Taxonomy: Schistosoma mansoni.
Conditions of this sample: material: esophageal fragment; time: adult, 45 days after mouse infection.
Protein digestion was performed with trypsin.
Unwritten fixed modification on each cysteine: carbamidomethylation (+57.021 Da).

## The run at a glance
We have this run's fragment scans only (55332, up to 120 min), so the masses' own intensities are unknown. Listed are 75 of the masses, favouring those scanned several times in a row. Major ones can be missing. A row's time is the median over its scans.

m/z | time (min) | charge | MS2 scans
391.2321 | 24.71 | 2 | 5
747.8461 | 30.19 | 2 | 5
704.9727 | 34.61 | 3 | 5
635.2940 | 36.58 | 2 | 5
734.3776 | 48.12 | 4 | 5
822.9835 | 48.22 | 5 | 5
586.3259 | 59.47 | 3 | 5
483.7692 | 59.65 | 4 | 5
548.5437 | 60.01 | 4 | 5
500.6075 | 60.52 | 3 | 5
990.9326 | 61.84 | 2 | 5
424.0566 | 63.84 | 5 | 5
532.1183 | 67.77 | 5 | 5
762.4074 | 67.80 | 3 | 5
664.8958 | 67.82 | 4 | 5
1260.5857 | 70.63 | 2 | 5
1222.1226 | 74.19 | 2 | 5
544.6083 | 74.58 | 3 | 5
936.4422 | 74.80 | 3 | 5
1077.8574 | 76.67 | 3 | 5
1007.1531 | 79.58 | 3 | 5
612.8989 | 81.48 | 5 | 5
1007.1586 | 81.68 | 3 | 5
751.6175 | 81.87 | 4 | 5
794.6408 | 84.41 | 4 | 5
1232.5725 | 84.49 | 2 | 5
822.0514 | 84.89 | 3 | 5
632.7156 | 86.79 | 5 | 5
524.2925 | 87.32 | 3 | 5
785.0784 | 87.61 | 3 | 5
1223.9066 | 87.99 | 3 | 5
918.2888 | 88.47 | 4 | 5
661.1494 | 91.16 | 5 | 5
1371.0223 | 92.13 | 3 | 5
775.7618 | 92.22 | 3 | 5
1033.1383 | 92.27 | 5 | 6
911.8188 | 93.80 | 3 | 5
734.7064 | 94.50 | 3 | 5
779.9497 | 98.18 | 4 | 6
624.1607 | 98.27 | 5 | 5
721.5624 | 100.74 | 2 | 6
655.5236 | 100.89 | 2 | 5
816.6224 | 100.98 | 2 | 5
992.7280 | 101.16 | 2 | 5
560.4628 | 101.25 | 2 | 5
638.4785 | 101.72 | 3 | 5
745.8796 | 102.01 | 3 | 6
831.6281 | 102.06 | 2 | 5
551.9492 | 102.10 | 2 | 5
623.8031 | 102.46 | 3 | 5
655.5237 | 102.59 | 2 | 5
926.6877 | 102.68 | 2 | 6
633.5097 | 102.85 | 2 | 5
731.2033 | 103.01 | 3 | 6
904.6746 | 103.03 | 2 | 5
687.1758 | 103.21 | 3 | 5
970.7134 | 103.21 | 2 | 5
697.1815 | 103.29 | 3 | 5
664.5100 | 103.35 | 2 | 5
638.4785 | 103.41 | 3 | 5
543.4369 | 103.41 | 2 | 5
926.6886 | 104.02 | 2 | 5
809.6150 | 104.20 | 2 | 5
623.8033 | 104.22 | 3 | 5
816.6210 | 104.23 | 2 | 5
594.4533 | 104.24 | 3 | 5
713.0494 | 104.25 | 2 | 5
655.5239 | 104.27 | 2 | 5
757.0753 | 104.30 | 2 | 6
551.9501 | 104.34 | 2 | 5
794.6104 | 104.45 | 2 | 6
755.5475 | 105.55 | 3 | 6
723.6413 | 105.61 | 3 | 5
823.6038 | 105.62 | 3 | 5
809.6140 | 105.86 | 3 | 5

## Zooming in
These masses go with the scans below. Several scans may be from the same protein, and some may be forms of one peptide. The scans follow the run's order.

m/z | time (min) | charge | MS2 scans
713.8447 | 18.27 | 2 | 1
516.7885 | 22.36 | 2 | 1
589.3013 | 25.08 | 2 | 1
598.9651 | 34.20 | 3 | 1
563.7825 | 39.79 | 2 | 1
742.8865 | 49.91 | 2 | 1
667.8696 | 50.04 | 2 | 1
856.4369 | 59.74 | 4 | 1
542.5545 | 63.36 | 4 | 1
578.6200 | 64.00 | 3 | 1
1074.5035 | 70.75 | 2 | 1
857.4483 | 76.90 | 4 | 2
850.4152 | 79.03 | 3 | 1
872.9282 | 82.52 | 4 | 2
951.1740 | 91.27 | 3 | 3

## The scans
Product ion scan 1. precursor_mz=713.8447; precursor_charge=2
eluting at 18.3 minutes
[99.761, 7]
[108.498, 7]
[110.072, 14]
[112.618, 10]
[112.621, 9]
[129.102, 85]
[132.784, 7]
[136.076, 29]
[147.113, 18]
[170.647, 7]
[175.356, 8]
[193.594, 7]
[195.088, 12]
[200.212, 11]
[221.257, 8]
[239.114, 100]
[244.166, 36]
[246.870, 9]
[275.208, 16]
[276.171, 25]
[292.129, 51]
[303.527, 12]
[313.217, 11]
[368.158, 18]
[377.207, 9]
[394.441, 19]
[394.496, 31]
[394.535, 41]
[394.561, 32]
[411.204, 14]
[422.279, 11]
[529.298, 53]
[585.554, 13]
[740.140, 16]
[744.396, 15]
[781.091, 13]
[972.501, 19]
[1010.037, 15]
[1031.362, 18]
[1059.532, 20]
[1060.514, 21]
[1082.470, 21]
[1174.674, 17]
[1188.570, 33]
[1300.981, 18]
Best match: THESVENTPTSPK 99%
Protein: Nucleolar protein 12 (G4VSL0)
Fragment assignments:
m/z 147.113: y1
m/z 244.166: y2
m/z 529.298: y5
m/z 744.396: y7
m/z 972.501: y9
m/z 1059.532: y10
m/z 1188.570: y11
m/z 239.114: b2
m/z 368.158: b3
m/z 129.102: y1-H2O
m/z 110.072: imm. H

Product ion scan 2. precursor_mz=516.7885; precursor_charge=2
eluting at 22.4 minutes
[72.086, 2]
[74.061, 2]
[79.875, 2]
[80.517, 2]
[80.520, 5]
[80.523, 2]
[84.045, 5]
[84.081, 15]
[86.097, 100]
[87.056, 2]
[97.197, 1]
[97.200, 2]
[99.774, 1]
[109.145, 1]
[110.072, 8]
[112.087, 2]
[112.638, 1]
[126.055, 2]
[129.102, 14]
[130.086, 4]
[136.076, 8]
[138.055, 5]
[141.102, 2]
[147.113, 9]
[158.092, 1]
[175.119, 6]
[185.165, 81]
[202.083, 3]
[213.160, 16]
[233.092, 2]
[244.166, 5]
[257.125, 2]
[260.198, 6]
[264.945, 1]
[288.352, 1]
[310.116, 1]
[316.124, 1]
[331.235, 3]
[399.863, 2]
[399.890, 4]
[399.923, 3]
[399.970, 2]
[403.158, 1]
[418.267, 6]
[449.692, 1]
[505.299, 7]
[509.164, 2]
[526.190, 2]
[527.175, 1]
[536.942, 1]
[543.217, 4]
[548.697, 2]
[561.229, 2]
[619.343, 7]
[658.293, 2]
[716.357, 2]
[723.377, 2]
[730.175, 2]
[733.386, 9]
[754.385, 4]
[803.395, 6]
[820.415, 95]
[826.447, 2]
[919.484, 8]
Best match: LVSNNSSALK 99%
Protein: Nucleolar protein 12 (G4VSL0)
Fragment assignments:
m/z 147.113: y1
m/z 260.198: y2
m/z 331.235: y3
m/z 418.267: y4
m/z 505.299: y5
m/z 619.343: y6
m/z 733.386: y7
m/z 820.415: y8
m/z 919.484: y9
m/z 213.160: b2
m/z 129.102: y1-H2O
m/z 130.086: y1-NH3
m/z 716.357: y7-NH3
m/z 803.395: y8-NH3
m/z 185.165: a2
m/z 202.083: int(SN)
m/z 316.124: int(SNN)
m/z 403.158: int(SNNS)
m/z 84.081: imm. K-NH3
m/z 86.097: imm. L/I
m/z 87.056: imm. N

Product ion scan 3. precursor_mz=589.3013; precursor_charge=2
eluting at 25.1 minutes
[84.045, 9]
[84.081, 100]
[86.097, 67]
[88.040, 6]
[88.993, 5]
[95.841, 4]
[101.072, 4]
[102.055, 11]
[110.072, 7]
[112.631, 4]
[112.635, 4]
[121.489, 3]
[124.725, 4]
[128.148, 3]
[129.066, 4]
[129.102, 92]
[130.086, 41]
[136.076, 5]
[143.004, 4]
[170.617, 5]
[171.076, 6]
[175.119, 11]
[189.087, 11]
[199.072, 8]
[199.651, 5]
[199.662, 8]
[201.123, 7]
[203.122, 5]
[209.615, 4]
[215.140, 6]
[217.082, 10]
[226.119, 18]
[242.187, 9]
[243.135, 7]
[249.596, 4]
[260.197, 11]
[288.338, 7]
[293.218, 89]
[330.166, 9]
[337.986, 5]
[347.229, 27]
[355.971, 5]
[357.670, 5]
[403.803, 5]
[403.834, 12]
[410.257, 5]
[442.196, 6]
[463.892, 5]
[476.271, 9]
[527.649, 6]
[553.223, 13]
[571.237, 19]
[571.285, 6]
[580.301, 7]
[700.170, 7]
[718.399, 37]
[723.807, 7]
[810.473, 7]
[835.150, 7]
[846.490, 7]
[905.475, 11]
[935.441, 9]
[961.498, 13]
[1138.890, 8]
Best match: ESDKEIESLK 99%
Protein: GrpE protein homolog (A0A3Q0KGT2)
Fragment assignments:
m/z 260.197: y2
m/z 347.229: y3
m/z 476.271: y4
m/z 718.399: y6
m/z 846.490: y7
m/z 217.082: b2
m/z 129.102: y1-H2O
m/z 130.086: y1-NH3
m/z 242.187: y2-H2O
m/z 199.072: b2-H2O
m/z 442.196: b4-H2O
m/z 571.237: b5-H2O
m/z 102.055: a1
m/z 189.087: a2
m/z 580.301: precursor-H2O++
m/z 330.166: int(IES)
m/z 84.045: imm. E-H2O
m/z 84.081: imm. K-NH3
m/z 86.097: imm. L/I
m/z 88.040: imm. D

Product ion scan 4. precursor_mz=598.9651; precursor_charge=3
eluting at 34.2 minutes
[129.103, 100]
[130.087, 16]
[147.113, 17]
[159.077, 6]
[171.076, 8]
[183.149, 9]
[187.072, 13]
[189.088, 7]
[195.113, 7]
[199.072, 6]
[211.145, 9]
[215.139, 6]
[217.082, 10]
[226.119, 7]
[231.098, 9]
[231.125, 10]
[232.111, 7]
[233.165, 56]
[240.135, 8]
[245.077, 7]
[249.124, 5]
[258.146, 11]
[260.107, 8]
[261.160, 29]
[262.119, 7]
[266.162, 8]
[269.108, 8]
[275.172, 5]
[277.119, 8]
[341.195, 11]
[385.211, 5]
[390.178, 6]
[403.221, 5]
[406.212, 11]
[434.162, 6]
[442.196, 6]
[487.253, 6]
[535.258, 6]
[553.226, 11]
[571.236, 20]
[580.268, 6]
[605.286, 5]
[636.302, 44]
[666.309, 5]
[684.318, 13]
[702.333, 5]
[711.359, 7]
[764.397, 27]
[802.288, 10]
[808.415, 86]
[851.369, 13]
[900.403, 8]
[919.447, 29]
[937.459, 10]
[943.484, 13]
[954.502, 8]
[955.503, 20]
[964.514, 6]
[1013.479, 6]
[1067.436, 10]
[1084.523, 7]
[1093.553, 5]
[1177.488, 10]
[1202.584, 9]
Compared with scan 3, the neutral mass is about 617.29 Da heavier. Shared peaks include scan 3's b2. Shifted by that mass: scan 3's y3 to 964.514 (y8 here), y4 to 1093.553 (y9 here).
Best match: ESDKEIESLKTEMQK 99%
Protein: GrpE protein homolog (A0A3Q0KGT2)
Fragment assignments:
m/z 147.113: y1
m/z 275.172: y2
m/z 406.212: y3
m/z 535.258: y4
m/z 636.302: y5
m/z 764.397: y6
m/z 964.514: y8
m/z 1093.553: y9
m/z 217.082: b2
m/z 702.333: b6
m/z 129.103: y1-H2O
m/z 130.087: y1-NH3
m/z 258.146: y2-NH3
m/z 199.072: b2-H2O
m/z 442.196: b4-H2O
m/z 571.236: b5-H2O
m/z 684.318: b6-H2O
m/z 900.403: b8-H2O
m/z 1013.479: b9-H2O
m/z 189.088: a2

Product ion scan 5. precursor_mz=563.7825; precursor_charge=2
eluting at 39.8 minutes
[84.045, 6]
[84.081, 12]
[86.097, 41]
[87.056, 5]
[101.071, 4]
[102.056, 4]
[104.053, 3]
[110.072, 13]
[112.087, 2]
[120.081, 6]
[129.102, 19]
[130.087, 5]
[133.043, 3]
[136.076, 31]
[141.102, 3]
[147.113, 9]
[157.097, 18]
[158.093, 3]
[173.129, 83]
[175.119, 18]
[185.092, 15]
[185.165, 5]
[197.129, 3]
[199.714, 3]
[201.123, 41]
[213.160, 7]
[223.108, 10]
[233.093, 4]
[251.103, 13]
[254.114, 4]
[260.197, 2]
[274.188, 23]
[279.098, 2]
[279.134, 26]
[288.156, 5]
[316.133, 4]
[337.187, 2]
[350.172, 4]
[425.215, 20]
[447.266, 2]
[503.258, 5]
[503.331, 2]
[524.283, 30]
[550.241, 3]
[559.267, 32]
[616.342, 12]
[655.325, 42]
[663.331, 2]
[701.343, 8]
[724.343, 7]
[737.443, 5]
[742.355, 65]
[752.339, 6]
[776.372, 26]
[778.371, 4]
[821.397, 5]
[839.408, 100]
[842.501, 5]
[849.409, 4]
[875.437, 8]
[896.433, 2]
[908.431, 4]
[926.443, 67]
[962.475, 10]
Best match: SLSPSMVSYR 99%
Protein: Nucleolar protein 12 (G4VSL0)
Fragment assignments:
m/z 175.119: y1
m/z 425.215: y3
m/z 524.283: y4
m/z 655.325: y5
m/z 742.355: y6
m/z 839.408: y7
m/z 926.443: y8
m/z 201.123: b2
m/z 288.156: b3
m/z 158.093: y1-NH3
m/z 724.343: y6-H2O
m/z 821.397: y7-H2O
m/z 908.431: y8-H2O
m/z 173.129: a2
m/z 157.097: int(SP-CO)
m/z 185.092: int(SP)
m/z 223.108: int(SY-CO)
m/z 233.093: int(SY-H2O)
m/z 251.103: int(SY)
m/z 316.133: int(PSM)
m/z 350.172: int(VSY)
m/z 86.097: imm. L/I
m/z 104.053: imm. M
m/z 112.087: imm. R-NH3
m/z 136.076: imm. Y

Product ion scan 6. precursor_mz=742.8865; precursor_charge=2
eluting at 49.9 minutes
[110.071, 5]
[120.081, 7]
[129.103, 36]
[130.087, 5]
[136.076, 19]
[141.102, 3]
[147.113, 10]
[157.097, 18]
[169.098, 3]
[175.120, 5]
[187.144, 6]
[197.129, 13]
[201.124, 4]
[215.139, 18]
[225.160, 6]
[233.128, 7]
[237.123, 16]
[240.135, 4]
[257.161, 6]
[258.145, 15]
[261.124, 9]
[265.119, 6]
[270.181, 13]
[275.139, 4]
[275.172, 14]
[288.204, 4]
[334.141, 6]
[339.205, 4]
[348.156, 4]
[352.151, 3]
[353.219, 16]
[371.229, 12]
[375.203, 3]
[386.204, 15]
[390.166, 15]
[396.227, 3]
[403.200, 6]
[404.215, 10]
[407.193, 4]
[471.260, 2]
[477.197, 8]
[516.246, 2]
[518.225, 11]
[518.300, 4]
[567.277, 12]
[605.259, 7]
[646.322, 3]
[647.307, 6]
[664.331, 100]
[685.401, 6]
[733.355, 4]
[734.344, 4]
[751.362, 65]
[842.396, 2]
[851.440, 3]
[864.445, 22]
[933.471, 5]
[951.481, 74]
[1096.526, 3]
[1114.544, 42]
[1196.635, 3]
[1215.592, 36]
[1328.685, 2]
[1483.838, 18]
Best match: GVITYSLSPYEQK 99%
Protein: Cytochrome b-c1 complex subunit 8 (G4VIZ2)
Fragment assignments:
m/z 147.113: y1
m/z 275.172: y2
m/z 404.215: y3
m/z 567.277: y4
m/z 664.331: y5
m/z 751.362: y6
m/z 864.445: y7
m/z 951.481: y8
m/z 1114.544: y9
m/z 1215.592: y10
m/z 1328.685: y11
m/z 157.097: b2
m/z 270.181: b3
m/z 371.229: b4
m/z 130.087: y1-NH3
m/z 257.161: y2-H2O
m/z 258.145: y2-NH3
m/z 386.204: y3-H2O
m/z 646.322: y5-H2O
m/z 647.307: y5-NH3
m/z 733.355: y6-H2O
m/z 933.471: y8-H2O
m/z 1096.526: y9-H2O
m/z 353.219: b4-H2O
m/z 129.103: a2
m/z 187.144: int(IT-CO)
m/z 197.129: int(IT-H2O)
m/z 201.124: int(SL)
m/z 215.139: int(IT)
m/z 233.128: int(PY-CO)
m/z 237.123: int(TY-CO)
m/z 261.124: int(PY)
m/z 265.119: int(TY)
m/z 334.141: int(TYS-H2O)
m/z 348.156: int(SPY)
m/z 352.151: int(TYS)
m/z 390.166: int(PYE)
m/z 477.197: int(SPYE)
m/z 518.225: int(PYEQ)
m/z 136.076: imm. Y

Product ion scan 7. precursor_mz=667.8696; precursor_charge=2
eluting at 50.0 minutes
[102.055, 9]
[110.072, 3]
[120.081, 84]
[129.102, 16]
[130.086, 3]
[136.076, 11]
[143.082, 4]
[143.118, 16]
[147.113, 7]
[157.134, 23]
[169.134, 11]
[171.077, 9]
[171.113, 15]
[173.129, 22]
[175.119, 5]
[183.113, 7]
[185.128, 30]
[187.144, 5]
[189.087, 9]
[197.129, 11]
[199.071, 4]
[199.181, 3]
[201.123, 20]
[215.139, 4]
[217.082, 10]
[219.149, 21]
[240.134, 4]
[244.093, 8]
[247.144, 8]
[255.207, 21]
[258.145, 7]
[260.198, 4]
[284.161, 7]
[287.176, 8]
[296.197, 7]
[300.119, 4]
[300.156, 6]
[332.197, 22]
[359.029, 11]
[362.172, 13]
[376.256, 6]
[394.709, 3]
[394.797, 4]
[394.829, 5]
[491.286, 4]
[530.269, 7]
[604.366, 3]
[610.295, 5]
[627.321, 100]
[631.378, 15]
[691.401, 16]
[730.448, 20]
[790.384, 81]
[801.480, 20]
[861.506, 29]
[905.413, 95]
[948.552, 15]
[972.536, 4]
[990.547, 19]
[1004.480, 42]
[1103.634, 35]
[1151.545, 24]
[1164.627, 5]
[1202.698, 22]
Best match: VASEFAVSNGILK 99%
Protein: Glutathione synthetase (A0A3Q0KUJ8)
Fragment assignments:
m/z 147.113: y1
m/z 260.198: y2
m/z 631.378: y6
m/z 730.448: y7
m/z 801.480: y8
m/z 948.552: y9
m/z 1164.627: y11
m/z 171.113: b2
m/z 258.145: b3
m/z 129.102: y1-H2O
m/z 130.086: y1-NH3
m/z 240.134: b3-H2O
m/z 143.118: a2
m/z 102.055: imm. E
m/z 120.081: imm. F

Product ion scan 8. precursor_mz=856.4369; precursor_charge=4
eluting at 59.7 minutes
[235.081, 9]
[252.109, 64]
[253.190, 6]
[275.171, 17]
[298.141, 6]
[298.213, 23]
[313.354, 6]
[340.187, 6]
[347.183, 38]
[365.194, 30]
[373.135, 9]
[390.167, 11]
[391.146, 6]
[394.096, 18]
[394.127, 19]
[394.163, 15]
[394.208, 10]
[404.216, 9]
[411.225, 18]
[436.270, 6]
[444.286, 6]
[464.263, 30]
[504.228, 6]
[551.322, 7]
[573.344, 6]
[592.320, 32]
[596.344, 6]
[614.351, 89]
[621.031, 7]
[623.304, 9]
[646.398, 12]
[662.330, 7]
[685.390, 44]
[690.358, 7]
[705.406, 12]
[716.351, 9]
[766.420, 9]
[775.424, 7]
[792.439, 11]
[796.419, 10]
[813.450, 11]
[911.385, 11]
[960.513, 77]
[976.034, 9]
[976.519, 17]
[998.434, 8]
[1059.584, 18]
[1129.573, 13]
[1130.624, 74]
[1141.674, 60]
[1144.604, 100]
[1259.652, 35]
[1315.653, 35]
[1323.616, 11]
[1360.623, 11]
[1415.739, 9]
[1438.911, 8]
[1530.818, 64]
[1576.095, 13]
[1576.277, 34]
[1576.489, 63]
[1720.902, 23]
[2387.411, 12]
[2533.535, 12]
Best match: HNLVQISPEVGEHFDPNIHEAVFQAPLEAGK 99%
Protein: GrpE protein homolog (A0A3Q0KGT2)
Fragment assignments:
m/z 275.171: y3
m/z 404.216: y4
m/z 614.351: y6
m/z 685.390: y7
m/z 813.450: y8
m/z 960.513: y9
m/z 1059.584: y10
m/z 1130.624: y11
m/z 1259.652: y12
m/z 1720.902: y16
m/z 252.109: b2
m/z 365.194: b3
m/z 464.263: b4
m/z 592.320: b5
m/z 705.406: b6
m/z 792.439: b7
m/z 596.344: y6-H2O
m/z 796.419: y8-NH3
m/z 690.358: y13-NH3++
m/z 235.081: b2-NH3
m/z 347.183: b3-H2O
m/z 436.270: a4
m/z 340.187: int(PLE)
m/z 411.225: int(APLE)
m/z 662.330: int(PNIHEA)

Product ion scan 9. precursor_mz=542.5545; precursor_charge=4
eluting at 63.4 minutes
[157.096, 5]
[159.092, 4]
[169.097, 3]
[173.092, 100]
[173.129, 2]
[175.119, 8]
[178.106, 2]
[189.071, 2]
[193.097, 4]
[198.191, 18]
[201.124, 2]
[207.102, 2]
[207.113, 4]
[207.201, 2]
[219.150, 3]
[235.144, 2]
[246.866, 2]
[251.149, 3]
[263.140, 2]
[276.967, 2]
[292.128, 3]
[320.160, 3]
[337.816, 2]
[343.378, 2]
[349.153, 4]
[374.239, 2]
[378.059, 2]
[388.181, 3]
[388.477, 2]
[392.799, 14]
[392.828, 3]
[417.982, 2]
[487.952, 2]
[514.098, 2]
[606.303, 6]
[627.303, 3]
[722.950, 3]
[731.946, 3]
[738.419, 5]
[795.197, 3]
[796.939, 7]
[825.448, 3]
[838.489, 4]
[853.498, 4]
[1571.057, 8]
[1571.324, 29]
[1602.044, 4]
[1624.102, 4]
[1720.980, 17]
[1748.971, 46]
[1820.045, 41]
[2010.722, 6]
Best match: VGYQLHGRPLRPAFVGVFGP 90%
Protein: GrpE protein homolog (A0A3Q0KGT2)
Fragment assignments:
m/z 173.092: y2
m/z 157.096: b2
m/z 320.160: b3
m/z 796.939: b14++
m/z 1748.971: b16
m/z 1720.980: a16
m/z 349.153: int(GYQ)

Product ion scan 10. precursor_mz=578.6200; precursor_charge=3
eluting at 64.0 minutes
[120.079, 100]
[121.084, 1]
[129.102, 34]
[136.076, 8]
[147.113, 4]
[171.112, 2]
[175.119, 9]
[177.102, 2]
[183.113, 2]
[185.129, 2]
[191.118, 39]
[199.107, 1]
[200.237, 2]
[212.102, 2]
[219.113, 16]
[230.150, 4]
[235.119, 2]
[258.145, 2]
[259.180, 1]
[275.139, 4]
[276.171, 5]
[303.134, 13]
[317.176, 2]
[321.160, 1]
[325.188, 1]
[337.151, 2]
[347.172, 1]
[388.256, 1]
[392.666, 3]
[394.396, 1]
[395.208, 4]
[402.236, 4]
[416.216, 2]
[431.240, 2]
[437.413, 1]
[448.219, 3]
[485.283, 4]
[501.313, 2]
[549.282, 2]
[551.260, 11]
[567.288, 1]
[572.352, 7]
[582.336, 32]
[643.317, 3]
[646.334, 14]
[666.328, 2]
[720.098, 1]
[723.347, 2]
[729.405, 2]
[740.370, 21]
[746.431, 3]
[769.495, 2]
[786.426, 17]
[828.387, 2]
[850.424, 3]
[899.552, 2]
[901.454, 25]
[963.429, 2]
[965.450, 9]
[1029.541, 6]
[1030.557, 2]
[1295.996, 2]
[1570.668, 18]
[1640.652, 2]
Best match: AFAGFFKDGFPNLM(ox)R 99%
Protein: Cytochrome b-c1 complex subunit 8 (G4VIZ2)
Fragment assignments:
m/z 175.119: y1
m/z 549.282: y4
m/z 646.334: y5
m/z 850.424: y7
m/z 965.450: y8
m/z 219.113: b2
m/z 347.172: b4
m/z 485.283: y4-CH4SO
m/z 582.336: y5-CH4SO
m/z 729.405: y6-CH4SO
m/z 786.426: y7-CH4SO
m/z 901.454: y8-CH4SO
m/z 191.118: a2
m/z 212.102: int(PN)
m/z 276.171: int(FK)
m/z 325.188: int(PNL)
m/z 448.219: int(FKDG)
m/z 120.079: imm. F

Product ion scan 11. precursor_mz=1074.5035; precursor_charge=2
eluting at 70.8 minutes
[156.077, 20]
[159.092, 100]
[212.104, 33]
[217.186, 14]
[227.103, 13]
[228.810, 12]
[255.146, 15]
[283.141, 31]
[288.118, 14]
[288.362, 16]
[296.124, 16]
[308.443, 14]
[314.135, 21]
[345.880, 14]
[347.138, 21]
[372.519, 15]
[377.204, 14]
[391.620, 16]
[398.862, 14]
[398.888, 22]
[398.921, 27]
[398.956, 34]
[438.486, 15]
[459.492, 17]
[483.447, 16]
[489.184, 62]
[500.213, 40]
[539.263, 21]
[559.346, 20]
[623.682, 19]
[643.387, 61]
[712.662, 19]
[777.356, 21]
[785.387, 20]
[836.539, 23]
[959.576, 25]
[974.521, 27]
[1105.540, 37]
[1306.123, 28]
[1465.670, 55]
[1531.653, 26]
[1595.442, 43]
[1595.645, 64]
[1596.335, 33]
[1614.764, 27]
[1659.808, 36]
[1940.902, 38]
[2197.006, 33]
Best match: TDAPNALEEFENEEAEIVK 60%
Protein: Putative zinc finger protein (G4VKL6), if the peptide is right
Fragment assignments:
m/z 559.346: y5
m/z 1465.670: y12
m/z 288.118: b3

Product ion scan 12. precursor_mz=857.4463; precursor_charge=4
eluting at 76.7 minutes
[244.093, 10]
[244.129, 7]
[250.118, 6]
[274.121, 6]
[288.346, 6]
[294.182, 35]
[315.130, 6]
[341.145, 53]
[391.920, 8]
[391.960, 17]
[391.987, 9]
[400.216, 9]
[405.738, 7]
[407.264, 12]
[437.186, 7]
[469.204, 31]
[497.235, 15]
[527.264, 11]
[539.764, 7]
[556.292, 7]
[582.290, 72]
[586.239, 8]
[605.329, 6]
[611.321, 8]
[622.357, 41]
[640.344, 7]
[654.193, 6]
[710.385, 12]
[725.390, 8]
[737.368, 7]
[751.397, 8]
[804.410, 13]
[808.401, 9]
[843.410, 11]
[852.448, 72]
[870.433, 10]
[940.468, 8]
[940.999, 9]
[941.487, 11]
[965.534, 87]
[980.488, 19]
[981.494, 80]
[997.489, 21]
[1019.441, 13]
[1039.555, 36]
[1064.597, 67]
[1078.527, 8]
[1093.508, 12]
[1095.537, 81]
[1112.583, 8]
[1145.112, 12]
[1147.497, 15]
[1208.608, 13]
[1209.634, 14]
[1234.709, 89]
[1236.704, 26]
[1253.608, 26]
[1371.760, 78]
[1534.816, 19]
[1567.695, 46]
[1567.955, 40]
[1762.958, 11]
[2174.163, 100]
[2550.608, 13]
Best match: SAPQDQLKDGVNPPFANLYHGLVLTESQLFK 90%
Protein: GrpE protein homolog (A0A3Q0KGT2)
Fragment assignments:
m/z 294.182: y2
m/z 407.264: y3
m/z 622.357: y5
m/z 751.397: y6
m/z 852.448: y7
m/z 965.534: y8
m/z 1064.597: y9
m/z 1234.709: y11
m/z 1371.760: y12
m/z 1534.816: y13
m/z 2174.163: y19
m/z 725.390: y19+++
m/z 1253.608: b12
m/z 605.329: y5-NH3
m/z 244.093: int(QD)
m/z 244.129: int(KD)
m/z 341.145: int(PQD)
m/z 400.216: int(KDGV)
m/z 469.204: int(PQDQ)
m/z 527.264: int(PPFAN)
m/z 582.290: int(PQDQL)
m/z 640.344: int(PPFANL)
m/z 710.385: int(PQDQLK)

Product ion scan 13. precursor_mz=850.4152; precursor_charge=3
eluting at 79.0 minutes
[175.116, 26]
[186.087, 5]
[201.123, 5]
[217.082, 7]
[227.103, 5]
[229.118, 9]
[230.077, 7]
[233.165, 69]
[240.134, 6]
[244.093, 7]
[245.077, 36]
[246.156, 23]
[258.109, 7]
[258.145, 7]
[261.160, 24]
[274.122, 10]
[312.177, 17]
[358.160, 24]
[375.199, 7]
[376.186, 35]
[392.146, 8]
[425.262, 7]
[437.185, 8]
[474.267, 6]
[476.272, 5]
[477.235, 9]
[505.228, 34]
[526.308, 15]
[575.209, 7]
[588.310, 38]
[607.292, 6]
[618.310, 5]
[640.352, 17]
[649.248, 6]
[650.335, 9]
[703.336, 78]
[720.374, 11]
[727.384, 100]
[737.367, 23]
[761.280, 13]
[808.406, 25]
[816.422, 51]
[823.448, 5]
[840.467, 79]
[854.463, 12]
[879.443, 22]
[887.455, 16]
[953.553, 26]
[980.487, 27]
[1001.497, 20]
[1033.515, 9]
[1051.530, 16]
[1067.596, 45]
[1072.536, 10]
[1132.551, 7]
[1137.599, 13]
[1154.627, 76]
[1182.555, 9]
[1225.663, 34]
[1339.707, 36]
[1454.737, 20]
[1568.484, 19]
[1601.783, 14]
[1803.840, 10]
Best match: FLDEIQDSFDNASNLLSNTLHR 99%
Protein: t-SNARE coiled-coil homology domain-containing protein (A0A5K4F8H3)
Fragment assignments:
m/z 175.116: y1
m/z 312.177: y2
m/z 425.262: y3
m/z 526.308: y4
m/z 640.352: y5
m/z 727.384: y6
m/z 840.467: y7
m/z 953.553: y8
m/z 1067.596: y9
m/z 1154.627: y10
m/z 1225.663: y11
m/z 1339.707: y12
m/z 1454.737: y13
m/z 261.160: b2
m/z 376.186: b3
m/z 505.228: b4
m/z 618.310: b5
m/z 823.448: y7-NH3
m/z 1137.599: y10-NH3
m/z 233.165: a2
m/z 477.235: a4
m/z 186.087: int(NA)
m/z 201.123: int(LS)
m/z 217.082: int(DE-CO)
m/z 229.118: int(LD)
m/z 230.077: int(DN)
m/z 244.093: int(QD)
m/z 245.077: int(DE)
m/z 358.160: int(LDE)
Likely co-fragmented peptide: LCYVALDFEQEMATAASSSSLEK [z=3] - b2 274.122, b3 437.185, y4 476.272, b5 607.292, y6 650.335, b6 720.374, y7 737.367, y8 808.406, y9 879.443, y10 980.487, y11 1051.530

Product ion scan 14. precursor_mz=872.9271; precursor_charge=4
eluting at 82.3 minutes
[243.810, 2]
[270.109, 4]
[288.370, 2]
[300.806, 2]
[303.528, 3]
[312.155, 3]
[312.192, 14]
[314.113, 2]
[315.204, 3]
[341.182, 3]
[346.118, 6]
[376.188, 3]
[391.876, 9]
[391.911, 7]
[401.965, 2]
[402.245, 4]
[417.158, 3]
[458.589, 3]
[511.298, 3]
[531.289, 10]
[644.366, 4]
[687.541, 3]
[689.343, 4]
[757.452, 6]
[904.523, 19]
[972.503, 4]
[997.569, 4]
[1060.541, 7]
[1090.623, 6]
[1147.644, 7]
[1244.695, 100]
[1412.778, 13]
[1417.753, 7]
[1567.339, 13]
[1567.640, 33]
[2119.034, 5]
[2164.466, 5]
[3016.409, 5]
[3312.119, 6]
Best match: no peptide assigned

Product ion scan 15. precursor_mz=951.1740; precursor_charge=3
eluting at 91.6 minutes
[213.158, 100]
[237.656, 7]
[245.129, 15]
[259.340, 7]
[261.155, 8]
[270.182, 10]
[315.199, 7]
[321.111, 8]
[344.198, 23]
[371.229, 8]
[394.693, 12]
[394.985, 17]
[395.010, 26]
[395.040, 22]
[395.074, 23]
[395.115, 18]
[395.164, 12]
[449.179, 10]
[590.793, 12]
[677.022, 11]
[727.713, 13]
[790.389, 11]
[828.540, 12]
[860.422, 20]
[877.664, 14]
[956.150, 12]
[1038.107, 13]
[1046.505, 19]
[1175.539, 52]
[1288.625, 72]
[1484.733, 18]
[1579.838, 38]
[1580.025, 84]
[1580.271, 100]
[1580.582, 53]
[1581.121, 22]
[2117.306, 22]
Best match: VLIVGTPFVITYM(ox)IIEWANEENKR 60%
Protein: Cytochrome b-c1 complex subunit 8 (G4VIZ2), if the peptide is right
Fragment assignments:
m/z 860.422: y7
m/z 1046.505: y8
m/z 1175.539: y9
m/z 1288.625: y10
m/z 213.158: b2
m/z 270.182: int(IVG)
m/z 344.198: int(PFV)
m/z 371.229: int(IVGT)

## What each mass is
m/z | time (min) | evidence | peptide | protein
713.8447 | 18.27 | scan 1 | THESVENTPTSPK | Nucleolar protein 12 (G4VSL0)
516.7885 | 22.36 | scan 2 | LVSNNSSALK | Nucleolar protein 12 (G4VSL0)
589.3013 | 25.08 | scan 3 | ESDKEIESLK | GrpE protein homolog (A0A3Q0KGT2)
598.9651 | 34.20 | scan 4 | ESDKEIESLKTEMQK | GrpE protein homolog (A0A3Q0KGT2)
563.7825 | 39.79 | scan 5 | SLSPSMVSYR | Nucleolar protein 12 (G4VSL0)
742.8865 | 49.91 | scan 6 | GVITYSLSPYEQK | Cytochrome b-c1 complex subunit 8 (G4VIZ2)
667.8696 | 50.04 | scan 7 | VASEFAVSNGILK | Glutathione synthetase (A0A3Q0KUJ8)
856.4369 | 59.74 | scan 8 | HNLVQISPEVGEHFDPNIHEAVFQAPLEAGK | GrpE protein homolog (A0A3Q0KGT2)
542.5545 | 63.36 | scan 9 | VGYQLHGRPLRPAFVGVFGP | GrpE protein homolog (A0A3Q0KGT2)
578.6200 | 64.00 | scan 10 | AFAGFFKDGFPNLM(ox)R | Cytochrome b-c1 complex subunit 8 (G4VIZ2)
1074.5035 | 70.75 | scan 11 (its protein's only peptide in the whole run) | TDAPNALEEFENEEAEIVK (uncertain) | Putative zinc finger protein (G4VKL6), if the peptide is right (rests on one peptide)
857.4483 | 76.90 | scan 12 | SAPQDQLKDGVNPPFANLYHGLVLTESQLFK | GrpE protein homolog (A0A3Q0KGT2)
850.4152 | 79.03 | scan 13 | FLDEIQDSFDNASNLLSNTLHR | t-SNARE coiled-coil homology domain-containing protein (A0A5K4F8H3)
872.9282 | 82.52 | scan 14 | no label | -
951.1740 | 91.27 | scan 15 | VLIVGTPFVITYM(ox)IIEWANEENKR (uncertain) | Cytochrome b-c1 complex subunit 8 (G4VIZ2), if the peptide is right

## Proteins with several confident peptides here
- Scans 1, 2 and 5: 3 peptides of Nucleolar protein 12 (G4VSL0). These scans cover residues 203-215, 282-291 and 660-669 of its 765 residues.
- Scans 3, 4, 8, 9 and 12: 5 peptides of GrpE protein homolog (A0A3Q0KGT2). These scans cover residues 55-69, 127-157, 162-192 and 203-222 of its 222 residues.
- Scans 6 and 10: 2 peptides of Cytochrome b-c1 complex subunit 8 (G4VIZ2). These scans cover residues 11-38 of its 77 residues. Scan 15 may belong here too.